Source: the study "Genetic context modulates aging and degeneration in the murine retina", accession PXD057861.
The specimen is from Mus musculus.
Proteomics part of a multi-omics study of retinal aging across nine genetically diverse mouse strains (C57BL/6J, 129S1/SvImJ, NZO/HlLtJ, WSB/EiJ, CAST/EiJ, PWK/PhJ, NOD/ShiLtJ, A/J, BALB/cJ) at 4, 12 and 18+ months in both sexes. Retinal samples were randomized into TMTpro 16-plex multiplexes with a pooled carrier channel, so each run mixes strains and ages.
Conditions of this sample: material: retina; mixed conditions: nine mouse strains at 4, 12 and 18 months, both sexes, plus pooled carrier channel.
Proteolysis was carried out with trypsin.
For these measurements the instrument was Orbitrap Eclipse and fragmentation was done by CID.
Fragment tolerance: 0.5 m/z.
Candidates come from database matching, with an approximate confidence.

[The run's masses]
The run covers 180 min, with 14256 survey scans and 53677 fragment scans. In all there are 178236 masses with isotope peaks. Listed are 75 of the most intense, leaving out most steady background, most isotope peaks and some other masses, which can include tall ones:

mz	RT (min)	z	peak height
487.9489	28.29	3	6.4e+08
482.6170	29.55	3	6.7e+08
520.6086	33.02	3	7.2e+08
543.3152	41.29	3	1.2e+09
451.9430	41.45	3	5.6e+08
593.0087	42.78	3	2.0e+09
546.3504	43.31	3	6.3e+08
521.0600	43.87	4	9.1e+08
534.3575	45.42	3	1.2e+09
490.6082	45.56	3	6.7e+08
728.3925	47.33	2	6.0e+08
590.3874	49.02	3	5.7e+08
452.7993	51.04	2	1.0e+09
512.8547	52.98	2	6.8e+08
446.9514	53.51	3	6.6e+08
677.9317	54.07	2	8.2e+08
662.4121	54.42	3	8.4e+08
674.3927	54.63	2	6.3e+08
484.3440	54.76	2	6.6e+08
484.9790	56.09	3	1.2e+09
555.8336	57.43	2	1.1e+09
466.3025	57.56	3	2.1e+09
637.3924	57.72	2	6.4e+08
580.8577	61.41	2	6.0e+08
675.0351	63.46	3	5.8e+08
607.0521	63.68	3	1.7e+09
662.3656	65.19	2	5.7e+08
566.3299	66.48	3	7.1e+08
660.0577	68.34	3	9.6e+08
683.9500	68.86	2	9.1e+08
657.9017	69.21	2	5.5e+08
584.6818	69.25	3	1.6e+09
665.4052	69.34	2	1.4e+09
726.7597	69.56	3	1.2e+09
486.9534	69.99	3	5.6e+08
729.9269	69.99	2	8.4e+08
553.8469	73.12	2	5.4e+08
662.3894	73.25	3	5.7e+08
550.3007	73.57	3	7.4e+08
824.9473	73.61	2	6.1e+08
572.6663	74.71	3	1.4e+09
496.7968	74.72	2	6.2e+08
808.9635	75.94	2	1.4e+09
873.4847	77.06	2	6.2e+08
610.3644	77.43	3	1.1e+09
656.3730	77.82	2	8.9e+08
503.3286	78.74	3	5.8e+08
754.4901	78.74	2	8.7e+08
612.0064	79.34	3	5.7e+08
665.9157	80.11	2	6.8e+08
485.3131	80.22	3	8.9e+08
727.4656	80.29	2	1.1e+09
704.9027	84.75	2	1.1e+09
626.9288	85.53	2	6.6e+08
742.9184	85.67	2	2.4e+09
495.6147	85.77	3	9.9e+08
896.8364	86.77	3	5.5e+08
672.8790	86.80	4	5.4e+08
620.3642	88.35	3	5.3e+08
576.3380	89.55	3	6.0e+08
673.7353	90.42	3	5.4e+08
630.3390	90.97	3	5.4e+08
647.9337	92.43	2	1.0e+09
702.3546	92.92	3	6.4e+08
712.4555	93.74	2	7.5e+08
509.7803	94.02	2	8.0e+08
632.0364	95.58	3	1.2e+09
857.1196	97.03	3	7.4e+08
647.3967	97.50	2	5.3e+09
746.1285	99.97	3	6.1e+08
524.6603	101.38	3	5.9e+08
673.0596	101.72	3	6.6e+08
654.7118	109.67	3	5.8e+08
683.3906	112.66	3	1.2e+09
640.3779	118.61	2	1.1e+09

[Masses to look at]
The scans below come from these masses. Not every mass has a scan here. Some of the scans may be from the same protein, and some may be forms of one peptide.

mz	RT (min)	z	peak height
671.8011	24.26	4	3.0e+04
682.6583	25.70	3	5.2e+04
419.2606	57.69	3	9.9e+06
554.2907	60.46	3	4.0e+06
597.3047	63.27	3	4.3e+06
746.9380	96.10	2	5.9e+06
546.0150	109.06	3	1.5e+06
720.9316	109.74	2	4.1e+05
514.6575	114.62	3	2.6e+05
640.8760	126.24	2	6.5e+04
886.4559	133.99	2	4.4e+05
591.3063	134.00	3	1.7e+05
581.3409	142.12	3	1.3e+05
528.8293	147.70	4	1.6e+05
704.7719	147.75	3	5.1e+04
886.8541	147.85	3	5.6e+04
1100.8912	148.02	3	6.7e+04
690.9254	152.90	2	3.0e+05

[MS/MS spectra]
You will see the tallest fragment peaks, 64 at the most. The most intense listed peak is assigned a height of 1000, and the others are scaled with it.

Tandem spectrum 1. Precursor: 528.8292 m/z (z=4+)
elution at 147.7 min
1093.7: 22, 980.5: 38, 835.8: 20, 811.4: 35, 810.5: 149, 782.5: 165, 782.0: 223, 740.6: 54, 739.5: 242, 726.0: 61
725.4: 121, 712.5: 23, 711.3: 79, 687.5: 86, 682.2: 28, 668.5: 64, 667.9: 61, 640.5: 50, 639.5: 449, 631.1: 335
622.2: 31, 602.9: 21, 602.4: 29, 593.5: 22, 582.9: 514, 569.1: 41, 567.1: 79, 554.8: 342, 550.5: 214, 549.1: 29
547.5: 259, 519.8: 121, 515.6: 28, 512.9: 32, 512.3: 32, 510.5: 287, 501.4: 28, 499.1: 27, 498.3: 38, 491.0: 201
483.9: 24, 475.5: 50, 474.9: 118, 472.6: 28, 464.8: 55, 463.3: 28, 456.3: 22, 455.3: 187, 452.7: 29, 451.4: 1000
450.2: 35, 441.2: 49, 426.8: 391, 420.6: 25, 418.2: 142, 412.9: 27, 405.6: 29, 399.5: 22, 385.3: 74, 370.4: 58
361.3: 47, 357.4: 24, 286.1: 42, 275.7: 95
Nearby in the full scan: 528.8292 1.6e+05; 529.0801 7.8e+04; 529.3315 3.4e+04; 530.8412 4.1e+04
Hits:
1. [TMTpro]-LSSFIGAIAIGDLVK[TMTpro] | very strong, 99%
Assignments:
451.4	y1
550.5	y2
275.7	y2^2
835.8	y5
474.9	y6^2
510.5	y7^2
567.1	y8^2
631.1	y10^2
687.5	y11^2
739.5	b4
455.3	b6^2
980.5	b7
491.0	b7^2
1093.7	b8
547.5	b8^2
582.9	b9^2
639.5	b10^2
725.4	b12^2
782.0	b13^2
418.2	b1 or y5^2
740.6	b4 13C

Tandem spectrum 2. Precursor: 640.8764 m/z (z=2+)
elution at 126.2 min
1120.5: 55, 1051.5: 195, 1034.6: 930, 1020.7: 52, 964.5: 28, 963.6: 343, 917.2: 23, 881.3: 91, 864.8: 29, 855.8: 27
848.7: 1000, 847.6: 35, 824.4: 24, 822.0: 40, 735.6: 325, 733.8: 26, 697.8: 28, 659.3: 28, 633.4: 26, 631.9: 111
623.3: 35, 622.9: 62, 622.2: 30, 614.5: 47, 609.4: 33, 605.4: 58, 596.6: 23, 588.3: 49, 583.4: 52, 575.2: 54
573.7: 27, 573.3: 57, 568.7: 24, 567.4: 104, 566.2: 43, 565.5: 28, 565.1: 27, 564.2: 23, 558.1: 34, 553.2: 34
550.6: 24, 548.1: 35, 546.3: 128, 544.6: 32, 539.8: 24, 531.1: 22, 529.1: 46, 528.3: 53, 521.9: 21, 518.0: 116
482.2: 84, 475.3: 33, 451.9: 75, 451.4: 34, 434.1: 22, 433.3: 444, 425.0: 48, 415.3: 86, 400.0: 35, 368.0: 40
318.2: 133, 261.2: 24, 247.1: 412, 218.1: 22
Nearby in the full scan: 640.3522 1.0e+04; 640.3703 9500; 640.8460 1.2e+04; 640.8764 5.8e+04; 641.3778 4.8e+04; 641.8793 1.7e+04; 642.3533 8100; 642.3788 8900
Hits: no peptide assigned

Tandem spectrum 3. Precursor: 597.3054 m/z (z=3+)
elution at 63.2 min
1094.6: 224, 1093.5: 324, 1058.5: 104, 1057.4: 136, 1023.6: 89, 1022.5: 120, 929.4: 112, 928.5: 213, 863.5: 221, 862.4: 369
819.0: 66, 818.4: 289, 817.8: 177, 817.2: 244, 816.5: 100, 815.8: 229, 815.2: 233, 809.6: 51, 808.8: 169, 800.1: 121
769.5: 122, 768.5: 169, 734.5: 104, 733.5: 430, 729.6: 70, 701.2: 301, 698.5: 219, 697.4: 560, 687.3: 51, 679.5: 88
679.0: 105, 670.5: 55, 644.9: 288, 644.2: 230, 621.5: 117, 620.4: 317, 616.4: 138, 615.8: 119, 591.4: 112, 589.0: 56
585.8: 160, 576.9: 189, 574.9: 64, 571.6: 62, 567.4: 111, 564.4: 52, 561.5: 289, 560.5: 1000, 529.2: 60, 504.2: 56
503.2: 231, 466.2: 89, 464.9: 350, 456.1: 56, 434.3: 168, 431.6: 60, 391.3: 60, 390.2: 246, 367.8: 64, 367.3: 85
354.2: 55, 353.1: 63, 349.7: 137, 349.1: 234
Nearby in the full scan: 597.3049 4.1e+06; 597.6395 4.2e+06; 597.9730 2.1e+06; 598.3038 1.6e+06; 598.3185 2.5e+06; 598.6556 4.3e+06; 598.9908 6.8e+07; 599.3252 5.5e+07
Hits:
1. [TMTpro]-EWIEC[Carbamidomethyl]AHGIGGTR | very strong, 99%
Assignments:
390.2	y4
503.2	y5
560.5	y6
697.4	y7
349.1	y7^2
768.5	y8
928.5	y9
464.9	y9^2
1057.4	y10
529.2	y10^2
585.8	y11^2
679.0	y12^2
434.3	b1
620.4	b2
733.5	b3
862.4	b4
1022.5	b5
1093.5	b6
615.8	b7^2
644.2	b8^2
701.2	b9^2
729.6	b10^2
591.4	precursor-H2O^3
391.3	y4 13C
504.2	y5 13C
561.5	y6 13C
621.5	b2 13C
698.5	y7 13C
734.5	b3 13C
863.5	b4 13C
929.4	y9 13C
1023.6	b5 13C
1058.5	y10 13C
1094.6	b6 13C

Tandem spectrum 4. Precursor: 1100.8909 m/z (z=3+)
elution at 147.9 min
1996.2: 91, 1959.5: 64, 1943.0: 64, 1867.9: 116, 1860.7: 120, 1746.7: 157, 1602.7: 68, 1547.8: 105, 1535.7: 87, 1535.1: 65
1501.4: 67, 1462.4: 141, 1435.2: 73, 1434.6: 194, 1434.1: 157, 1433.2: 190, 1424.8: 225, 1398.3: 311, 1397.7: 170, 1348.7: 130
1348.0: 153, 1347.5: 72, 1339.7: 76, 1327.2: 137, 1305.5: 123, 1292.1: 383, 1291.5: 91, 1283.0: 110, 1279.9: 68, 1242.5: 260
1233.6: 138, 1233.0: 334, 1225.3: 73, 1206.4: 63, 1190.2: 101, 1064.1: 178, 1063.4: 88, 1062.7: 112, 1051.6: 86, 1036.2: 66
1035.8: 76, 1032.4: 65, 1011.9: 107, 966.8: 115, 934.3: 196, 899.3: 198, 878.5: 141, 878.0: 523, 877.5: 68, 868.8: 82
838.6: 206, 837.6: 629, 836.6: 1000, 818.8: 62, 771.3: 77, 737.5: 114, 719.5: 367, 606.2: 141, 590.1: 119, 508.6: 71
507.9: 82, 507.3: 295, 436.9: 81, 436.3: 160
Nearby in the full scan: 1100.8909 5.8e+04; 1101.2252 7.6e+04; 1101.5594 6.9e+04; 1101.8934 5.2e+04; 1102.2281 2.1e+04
Hits:
1. [TMTpro]-ITAFVPNDGC[Carbamidomethyl]LNFIEENDEVLVAGFGR | strong, 90%
Assignments:
436.3	y4
507.3	y5
719.5	y7
1062.7	y10
1434.6	y13
1547.8	y14
1233.0	y22^2
737.5	b4
836.6	b5
877.5	b13^2
934.3	b14^2
1996.2	b15
1242.5	b19^2
1292.1	b20^2
1397.7	b22^2
1535.7	b25^2
868.8	b13-H2O^2
1283.0	y23^2 or b20-H2O^2
1433.2	b23^2 or y26-H2O^2
837.6	b5 13C

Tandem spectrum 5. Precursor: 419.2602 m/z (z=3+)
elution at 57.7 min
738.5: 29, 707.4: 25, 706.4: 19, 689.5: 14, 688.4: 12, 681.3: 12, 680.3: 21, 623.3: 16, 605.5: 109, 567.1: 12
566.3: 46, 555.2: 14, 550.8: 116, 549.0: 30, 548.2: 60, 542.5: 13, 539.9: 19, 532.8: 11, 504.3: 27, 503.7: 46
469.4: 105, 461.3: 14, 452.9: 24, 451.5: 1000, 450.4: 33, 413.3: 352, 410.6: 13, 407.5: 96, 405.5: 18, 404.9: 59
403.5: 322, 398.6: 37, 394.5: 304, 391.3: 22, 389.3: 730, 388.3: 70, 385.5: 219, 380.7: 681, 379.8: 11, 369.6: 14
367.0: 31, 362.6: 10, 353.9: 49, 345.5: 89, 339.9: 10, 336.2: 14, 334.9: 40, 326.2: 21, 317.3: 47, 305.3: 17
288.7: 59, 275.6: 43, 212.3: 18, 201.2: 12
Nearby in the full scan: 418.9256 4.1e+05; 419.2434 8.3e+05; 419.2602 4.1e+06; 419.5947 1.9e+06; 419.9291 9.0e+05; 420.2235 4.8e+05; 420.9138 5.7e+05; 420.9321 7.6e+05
Hits:
1. [TMTpro]-FPAGGAK[TMTpro] | weak, 55%
Assignments:
451.5	y1
707.4	y5
403.5	b6^2
413.3	precursor-H2O^3

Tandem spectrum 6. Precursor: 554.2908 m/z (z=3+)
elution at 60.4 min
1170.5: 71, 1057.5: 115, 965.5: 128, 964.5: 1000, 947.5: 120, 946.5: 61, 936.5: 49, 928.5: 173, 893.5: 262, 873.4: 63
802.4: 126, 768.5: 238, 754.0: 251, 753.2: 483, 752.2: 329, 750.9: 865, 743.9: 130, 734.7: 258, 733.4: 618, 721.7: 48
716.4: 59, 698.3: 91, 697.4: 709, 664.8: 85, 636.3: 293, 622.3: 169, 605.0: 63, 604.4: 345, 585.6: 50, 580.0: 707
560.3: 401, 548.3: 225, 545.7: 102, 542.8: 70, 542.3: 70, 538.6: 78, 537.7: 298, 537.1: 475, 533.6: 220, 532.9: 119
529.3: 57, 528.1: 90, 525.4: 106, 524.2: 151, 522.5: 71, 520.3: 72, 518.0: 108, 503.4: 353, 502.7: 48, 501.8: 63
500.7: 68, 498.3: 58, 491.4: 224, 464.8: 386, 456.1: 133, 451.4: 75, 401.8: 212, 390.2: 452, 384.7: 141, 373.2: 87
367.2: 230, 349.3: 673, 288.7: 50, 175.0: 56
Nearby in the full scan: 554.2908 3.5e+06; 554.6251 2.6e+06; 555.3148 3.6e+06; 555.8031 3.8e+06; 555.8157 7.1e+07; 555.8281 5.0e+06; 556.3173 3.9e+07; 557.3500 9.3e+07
Compared with scan 3, this peptide measures about 129.04 Da lighter. Recurring here: that scan's y5, y6, y7, y7^2, y8, y9, y9^2 and y10. Moved by the same mass: scan 3's b2 to 491.4 (b1 here), b3 to 604.4 (b2 here), b4 to 733.4 (b3 here), b5 to 893.5 (b4 here), b6 to 964.5 (b5 here).
Hits:
1. [TMTpro]-WIEC[Carbamidomethyl]AHGIGGTR | very strong, 99%
Assignments:
175.0	y1
390.2	y4
503.4	y5
560.3	y6
697.4	y7
349.3	y7^2
768.5	y8
384.7	y8^2
928.5	y9
464.8	y9^2
1057.5	y10
1170.5	y11
491.4	b1
604.4	b2
733.4	b3
367.2	b3^2
893.5	b4
964.5	b5
580.0	b7^2
636.3	b8^2
664.8	b9^2
743.9	b11^2
373.2	y4-NH3
520.3	y10-H2O^2
946.5	b5-H2O
936.5	a5
548.3	precursor-H2O^3
698.3	y7 13C
965.5	b5 13C

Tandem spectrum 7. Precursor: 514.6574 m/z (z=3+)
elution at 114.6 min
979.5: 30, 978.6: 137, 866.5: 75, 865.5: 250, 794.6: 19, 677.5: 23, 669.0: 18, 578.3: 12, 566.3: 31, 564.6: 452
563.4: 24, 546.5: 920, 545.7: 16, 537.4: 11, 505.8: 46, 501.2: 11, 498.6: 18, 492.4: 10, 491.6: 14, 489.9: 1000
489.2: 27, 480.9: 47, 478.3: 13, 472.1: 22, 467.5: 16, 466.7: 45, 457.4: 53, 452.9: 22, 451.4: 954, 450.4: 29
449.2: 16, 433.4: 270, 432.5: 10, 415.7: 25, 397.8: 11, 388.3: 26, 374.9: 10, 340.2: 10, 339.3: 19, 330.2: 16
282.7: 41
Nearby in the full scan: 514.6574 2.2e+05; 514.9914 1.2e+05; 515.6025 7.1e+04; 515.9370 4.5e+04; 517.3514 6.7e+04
Hits:
1. [TMTpro]-IFLDANIK[TMTpro] | strong, 95%
Assignments:
451.4	y1
564.6	y2
282.7	y2^2
978.6	b6
388.3	b4-H2O^2
546.5	b7^2 or y2-H2O
979.5	b6 13C

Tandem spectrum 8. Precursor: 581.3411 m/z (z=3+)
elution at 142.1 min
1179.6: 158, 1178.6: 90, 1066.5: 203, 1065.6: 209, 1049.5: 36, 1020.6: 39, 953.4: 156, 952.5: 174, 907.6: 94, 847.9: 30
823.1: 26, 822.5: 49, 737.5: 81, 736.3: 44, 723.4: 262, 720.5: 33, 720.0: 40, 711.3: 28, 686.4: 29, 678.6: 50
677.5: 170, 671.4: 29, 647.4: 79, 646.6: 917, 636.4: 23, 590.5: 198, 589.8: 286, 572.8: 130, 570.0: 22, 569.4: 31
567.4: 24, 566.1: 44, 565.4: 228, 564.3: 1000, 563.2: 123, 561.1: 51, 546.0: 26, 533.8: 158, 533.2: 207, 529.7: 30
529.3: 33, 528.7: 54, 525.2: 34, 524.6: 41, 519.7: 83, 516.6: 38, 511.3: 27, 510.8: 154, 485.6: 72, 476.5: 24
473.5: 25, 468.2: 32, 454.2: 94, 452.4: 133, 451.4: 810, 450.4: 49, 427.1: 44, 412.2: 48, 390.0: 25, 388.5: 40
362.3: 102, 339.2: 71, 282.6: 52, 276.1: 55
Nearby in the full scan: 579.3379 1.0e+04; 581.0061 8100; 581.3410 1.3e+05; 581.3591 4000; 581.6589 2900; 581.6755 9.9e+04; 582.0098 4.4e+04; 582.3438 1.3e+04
Hits:
1. TSSSSGGLTISSLLK[TMTpro] | weak, 50%
2. [TMTpro]-EELQTC[Carbamidomethyl]LIK[TMTpro] | very weak, 10%
Assignments (best match):
451.4	y1
276.1	b3
450.4	b5
1065.6	b12
1178.6	b13
646.6	b14^2
533.2	b12^2 or y7^2
564.3	y2 or b7
589.8	b13^2 or y8^2
677.5	y3 or b8
452.4	y1 13C

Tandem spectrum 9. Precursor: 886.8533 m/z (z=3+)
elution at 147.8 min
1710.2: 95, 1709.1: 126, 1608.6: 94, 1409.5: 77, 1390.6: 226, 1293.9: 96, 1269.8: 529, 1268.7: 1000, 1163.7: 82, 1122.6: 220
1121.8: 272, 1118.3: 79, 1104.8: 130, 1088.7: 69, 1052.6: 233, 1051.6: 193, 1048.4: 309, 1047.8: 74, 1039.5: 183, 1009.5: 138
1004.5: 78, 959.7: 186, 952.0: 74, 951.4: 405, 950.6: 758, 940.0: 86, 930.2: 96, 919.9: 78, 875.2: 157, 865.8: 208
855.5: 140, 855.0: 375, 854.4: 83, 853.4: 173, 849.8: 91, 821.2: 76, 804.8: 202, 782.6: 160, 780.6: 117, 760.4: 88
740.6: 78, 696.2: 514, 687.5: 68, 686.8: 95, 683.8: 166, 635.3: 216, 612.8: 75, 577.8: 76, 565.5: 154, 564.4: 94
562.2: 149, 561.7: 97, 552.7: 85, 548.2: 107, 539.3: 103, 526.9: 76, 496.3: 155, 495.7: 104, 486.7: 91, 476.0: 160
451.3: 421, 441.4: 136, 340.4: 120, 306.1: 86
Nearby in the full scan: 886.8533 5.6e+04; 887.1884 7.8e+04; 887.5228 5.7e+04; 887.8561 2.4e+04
Hits:
1. [TMTpro]-LFVQSEIFPLETPAFAIK[TMTpro] | very strong, 99%
Assignments:
451.3	y1
564.4	y2
635.3	y3
782.6	y4
853.4	y5
950.6	y6
476.0	y6^2
1051.6	y7
1293.9	y9
1390.6	y10
696.2	y10^2
1047.8	y16^2
565.5	b2
1268.7	b8
683.8	b9^2
804.8	b11^2
1709.1	b12
855.0	b12^2
1048.4	b16^2
1163.7	y8-NH3
760.4	y11-H2O^2
930.2	b14-H2O^2
1104.8	b17^2 or b7-NH3
854.4	y5 13C
951.4	y6 13C
1269.8	b8 13C
1710.2	b12 13C

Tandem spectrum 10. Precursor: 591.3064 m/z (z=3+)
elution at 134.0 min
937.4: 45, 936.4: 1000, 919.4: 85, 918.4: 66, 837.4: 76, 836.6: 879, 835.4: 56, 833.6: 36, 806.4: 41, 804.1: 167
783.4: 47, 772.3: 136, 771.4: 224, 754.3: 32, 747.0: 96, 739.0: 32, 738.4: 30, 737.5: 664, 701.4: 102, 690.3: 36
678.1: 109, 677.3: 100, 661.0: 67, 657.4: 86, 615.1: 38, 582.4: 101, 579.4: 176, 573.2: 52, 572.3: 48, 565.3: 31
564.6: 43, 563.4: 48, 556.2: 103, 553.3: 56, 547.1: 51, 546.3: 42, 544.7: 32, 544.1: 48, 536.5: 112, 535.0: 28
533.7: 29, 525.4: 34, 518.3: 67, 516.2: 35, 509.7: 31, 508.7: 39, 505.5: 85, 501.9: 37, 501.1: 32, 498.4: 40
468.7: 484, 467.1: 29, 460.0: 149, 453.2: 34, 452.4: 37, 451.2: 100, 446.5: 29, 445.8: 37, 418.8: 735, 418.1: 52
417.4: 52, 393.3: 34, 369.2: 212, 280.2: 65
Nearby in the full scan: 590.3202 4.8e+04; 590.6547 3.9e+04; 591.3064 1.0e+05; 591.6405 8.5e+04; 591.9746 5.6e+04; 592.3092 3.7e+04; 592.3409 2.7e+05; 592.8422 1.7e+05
Hits:
1. [TMTpro]-ITAFVPNDGC[Carbamidomethyl]LNF | very strong, 99%
Assignments:
280.2	y2
393.3	y3
553.3	y4
936.4	y8
737.5	b4
369.2	b4^2
836.6	b5
418.8	b5^2
747.0	b11^2
804.1	b12^2
919.4	y8-NH3
738.4	b4 13C
837.4	b5 13C
937.4	y8 13C

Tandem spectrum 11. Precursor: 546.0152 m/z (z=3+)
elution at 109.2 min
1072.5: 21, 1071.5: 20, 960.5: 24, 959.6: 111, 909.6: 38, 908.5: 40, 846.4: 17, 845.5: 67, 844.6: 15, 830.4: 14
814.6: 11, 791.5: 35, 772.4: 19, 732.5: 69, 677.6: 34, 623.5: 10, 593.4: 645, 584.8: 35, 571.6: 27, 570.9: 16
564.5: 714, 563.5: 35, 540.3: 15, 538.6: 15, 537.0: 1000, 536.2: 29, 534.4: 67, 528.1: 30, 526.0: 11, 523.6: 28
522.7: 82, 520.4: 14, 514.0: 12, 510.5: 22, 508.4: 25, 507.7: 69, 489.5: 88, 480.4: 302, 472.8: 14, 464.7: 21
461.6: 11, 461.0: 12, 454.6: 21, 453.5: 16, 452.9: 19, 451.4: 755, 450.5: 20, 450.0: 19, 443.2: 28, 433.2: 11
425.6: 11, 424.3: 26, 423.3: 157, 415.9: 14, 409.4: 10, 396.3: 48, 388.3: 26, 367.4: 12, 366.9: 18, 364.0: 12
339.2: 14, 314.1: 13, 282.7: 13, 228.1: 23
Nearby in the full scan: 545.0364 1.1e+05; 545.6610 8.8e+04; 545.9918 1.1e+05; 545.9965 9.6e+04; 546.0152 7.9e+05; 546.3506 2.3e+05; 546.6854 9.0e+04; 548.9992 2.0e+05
Hits:
1. [TMTpro]-LQDAINILK[TMTpro] | moderate, 80%
Assignments:
451.4	y1
564.5	y2
677.6	y3
791.5	y4
396.3	y4^2
732.5	b4
845.5	b5
423.3	b5^2
959.6	b6
480.4	b6^2
537.0	b7^2
593.4	b8^2
846.4	b5 13C
960.5	b6 13C

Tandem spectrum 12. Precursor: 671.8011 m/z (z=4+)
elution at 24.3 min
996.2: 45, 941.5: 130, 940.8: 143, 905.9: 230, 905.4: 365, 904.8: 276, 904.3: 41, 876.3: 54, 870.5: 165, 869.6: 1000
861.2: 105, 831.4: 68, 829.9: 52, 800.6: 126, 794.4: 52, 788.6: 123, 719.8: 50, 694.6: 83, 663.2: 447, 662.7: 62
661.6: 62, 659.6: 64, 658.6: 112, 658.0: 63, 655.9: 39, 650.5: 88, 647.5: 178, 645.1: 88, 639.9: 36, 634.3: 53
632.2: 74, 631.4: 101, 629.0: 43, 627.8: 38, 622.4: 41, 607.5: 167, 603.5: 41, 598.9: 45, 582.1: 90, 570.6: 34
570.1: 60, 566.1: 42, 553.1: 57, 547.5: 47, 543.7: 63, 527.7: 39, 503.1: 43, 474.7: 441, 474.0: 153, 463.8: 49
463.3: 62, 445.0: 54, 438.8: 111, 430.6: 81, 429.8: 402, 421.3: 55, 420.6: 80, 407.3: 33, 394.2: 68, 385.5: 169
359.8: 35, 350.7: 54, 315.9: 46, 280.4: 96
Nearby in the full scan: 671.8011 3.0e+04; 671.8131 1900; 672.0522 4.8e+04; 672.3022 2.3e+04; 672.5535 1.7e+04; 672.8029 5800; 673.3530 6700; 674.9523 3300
Hits:
1. [TMTpro]-SAPASSAAGDQHSQGSC[Carbamidomethyl]SSDSTER | very strong, 99%
Assignments:
607.5	y5
694.6	y6
869.6	y16^2
905.4	y17^2
940.8	y18^2
463.3	b2
631.4	b4
800.6	b14^2
996.2	b18^2

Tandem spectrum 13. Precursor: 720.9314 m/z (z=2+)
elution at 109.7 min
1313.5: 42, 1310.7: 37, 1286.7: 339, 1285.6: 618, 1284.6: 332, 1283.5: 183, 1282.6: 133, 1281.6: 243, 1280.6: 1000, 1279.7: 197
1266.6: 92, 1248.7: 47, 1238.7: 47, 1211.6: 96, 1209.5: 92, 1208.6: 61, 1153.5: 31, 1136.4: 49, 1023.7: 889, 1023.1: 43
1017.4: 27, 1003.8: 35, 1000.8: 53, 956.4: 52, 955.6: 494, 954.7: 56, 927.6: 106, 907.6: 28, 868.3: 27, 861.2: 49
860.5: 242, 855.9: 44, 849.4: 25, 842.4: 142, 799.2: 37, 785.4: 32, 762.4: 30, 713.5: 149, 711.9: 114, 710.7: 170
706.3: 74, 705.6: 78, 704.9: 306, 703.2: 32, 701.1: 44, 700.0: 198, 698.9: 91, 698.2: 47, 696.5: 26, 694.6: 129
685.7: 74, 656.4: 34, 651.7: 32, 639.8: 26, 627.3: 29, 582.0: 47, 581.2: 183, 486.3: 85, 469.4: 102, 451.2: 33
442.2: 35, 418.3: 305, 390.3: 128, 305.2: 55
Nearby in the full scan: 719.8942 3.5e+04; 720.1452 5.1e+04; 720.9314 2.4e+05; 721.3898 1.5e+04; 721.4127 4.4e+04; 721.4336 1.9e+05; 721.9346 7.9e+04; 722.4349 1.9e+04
Hits:
1. [TMTpro]-IYFGGLPTLR | very strong, 99%
Assignments:
486.3	y4
656.4	y6
713.5	y7
860.5	y8
1023.7	y9
418.3	b1
581.2	b2
785.4	b4
842.4	b5
955.6	b6
1153.5	b8
1266.6	b9
696.5	y7-NH3
1248.7	b9-H2O
390.3	a1
1238.7	a9
956.4	b6 13C

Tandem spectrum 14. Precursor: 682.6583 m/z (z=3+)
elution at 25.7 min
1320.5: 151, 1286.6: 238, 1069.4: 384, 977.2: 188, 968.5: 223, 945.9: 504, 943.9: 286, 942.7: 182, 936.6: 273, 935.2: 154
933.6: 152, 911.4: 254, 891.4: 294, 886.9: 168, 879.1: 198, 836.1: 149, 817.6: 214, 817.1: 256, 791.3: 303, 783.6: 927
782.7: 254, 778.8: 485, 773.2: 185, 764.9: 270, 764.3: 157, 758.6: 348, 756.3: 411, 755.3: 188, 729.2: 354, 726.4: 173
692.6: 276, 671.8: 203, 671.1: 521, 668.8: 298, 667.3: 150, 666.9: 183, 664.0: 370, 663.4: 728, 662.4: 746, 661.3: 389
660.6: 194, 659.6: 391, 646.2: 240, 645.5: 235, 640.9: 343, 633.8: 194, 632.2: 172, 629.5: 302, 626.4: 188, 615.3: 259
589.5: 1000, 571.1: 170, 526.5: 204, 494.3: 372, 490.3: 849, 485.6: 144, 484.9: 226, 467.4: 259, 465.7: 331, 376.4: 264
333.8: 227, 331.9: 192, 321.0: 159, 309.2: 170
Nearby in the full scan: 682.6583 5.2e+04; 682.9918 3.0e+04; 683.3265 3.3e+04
Hits:
1. [TMTpro]-C[Carbamidomethyl]PTPGC[Carbamidomethyl]TGQGHVNSNR | very strong, 99%
Assignments:
376.4	y3
490.3	y4
589.5	y5
726.4	y6
783.6	y7
968.5	y9
484.9	y9^2
1069.4	y10
615.3	y11^2
1286.6	y12
692.6	y13^2
791.3	y15^2
817.6	b5
661.3	b10^2
729.2	b11^2
778.8	b12^2
836.1	b13^2
936.6	b15^2
526.5	y10-H2O^2
645.5	b3-H2O

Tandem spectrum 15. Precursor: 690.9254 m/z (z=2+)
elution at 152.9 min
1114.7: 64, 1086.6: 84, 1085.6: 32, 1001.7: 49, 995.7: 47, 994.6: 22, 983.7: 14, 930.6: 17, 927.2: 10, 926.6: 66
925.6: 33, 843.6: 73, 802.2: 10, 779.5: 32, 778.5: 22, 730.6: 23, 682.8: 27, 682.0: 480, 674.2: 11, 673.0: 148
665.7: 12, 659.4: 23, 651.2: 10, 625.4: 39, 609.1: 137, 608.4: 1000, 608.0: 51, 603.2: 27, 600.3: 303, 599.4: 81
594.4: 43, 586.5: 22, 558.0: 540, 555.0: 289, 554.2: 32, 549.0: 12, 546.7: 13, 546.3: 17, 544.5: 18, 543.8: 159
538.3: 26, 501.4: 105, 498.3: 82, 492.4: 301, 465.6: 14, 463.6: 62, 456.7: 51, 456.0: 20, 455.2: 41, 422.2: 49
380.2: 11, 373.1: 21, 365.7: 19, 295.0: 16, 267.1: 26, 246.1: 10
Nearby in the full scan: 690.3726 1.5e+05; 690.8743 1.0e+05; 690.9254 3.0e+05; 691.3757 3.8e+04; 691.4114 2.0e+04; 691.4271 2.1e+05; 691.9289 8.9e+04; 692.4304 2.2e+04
Hits:
1. [TMTpro]-AGLLALSALTF | strong, 90%
Assignments:
267.1	y2
538.3	y5
659.4	b4
730.6	b5
843.6	b6
1001.7	b8
1114.7	b9
682.0	precursor-H2O^2

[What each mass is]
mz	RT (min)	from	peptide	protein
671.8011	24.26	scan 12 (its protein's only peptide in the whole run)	[TMTpro]-SAPASSAAGDQHSQGSC[Carbamidomethyl]SSDSTER	Yaf2 (rests on one peptide)
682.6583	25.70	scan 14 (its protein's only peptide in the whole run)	[TMTpro]-C[Carbamidomethyl]PTPGC[Carbamidomethyl]TGQGHVNSNR	Myt1 (rests on one peptide)
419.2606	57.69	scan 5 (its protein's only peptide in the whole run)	[TMTpro]-FPAGGAK[TMTpro] (uncertain)	Uncharacterized protein (Q3V1I2), if the peptide is right (rests on one peptide)
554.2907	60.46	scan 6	[TMTpro]-WIEC[Carbamidomethyl]AHGIGGTR	Ndufs5
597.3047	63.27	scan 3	[TMTpro]-EWIEC[Carbamidomethyl]AHGIGGTR	Ndufs5
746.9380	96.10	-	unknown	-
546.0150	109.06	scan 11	[TMTpro]-LQDAINILK[TMTpro] (uncertain)	-
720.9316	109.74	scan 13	[TMTpro]-IYFGGLPTLR	Lama2
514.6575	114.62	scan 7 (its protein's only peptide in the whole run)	[TMTpro]-IFLDANIK[TMTpro]	Hps1 (rests on one peptide)
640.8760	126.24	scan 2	unknown	-
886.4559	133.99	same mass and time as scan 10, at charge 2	[TMTpro]-ITAFVPNDGC[Carbamidomethyl]LNF	Rps23
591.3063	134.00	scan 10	[TMTpro]-ITAFVPNDGC[Carbamidomethyl]LNF	Rps23
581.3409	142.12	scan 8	TSSSSGGLTISSLLK[TMTpro] (only a guess)	Vps53, if the peptide is right
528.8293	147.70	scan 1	[TMTpro]-LSSFIGAIAIGDLVK[TMTpro]	Cct2
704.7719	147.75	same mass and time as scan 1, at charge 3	[TMTpro]-LSSFIGAIAIGDLVK[TMTpro]	Cct2
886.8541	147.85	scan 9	[TMTpro]-LFVQSEIFPLETPAFAIK[TMTpro]	Gmps
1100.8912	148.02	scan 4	[TMTpro]-ITAFVPNDGC[Carbamidomethyl]LNFIEENDEVLVAGFGR	Rps23
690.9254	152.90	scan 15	[TMTpro]-AGLLALSALTF	Sdhd

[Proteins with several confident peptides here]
- Scans 3 and 6: 2 peptides of NADH dehydrogenase [ubiquinone] iron-sulfur protein 5 (Ndufs5, Q99LY9). These scans cover residues 39-51 of its 106 residues.
- Scans 4 and 10: 2 peptides of Small ribosomal subunit protein uS12 (Rps23, P62267). These scans cover residues 81-107 of its 143 residues.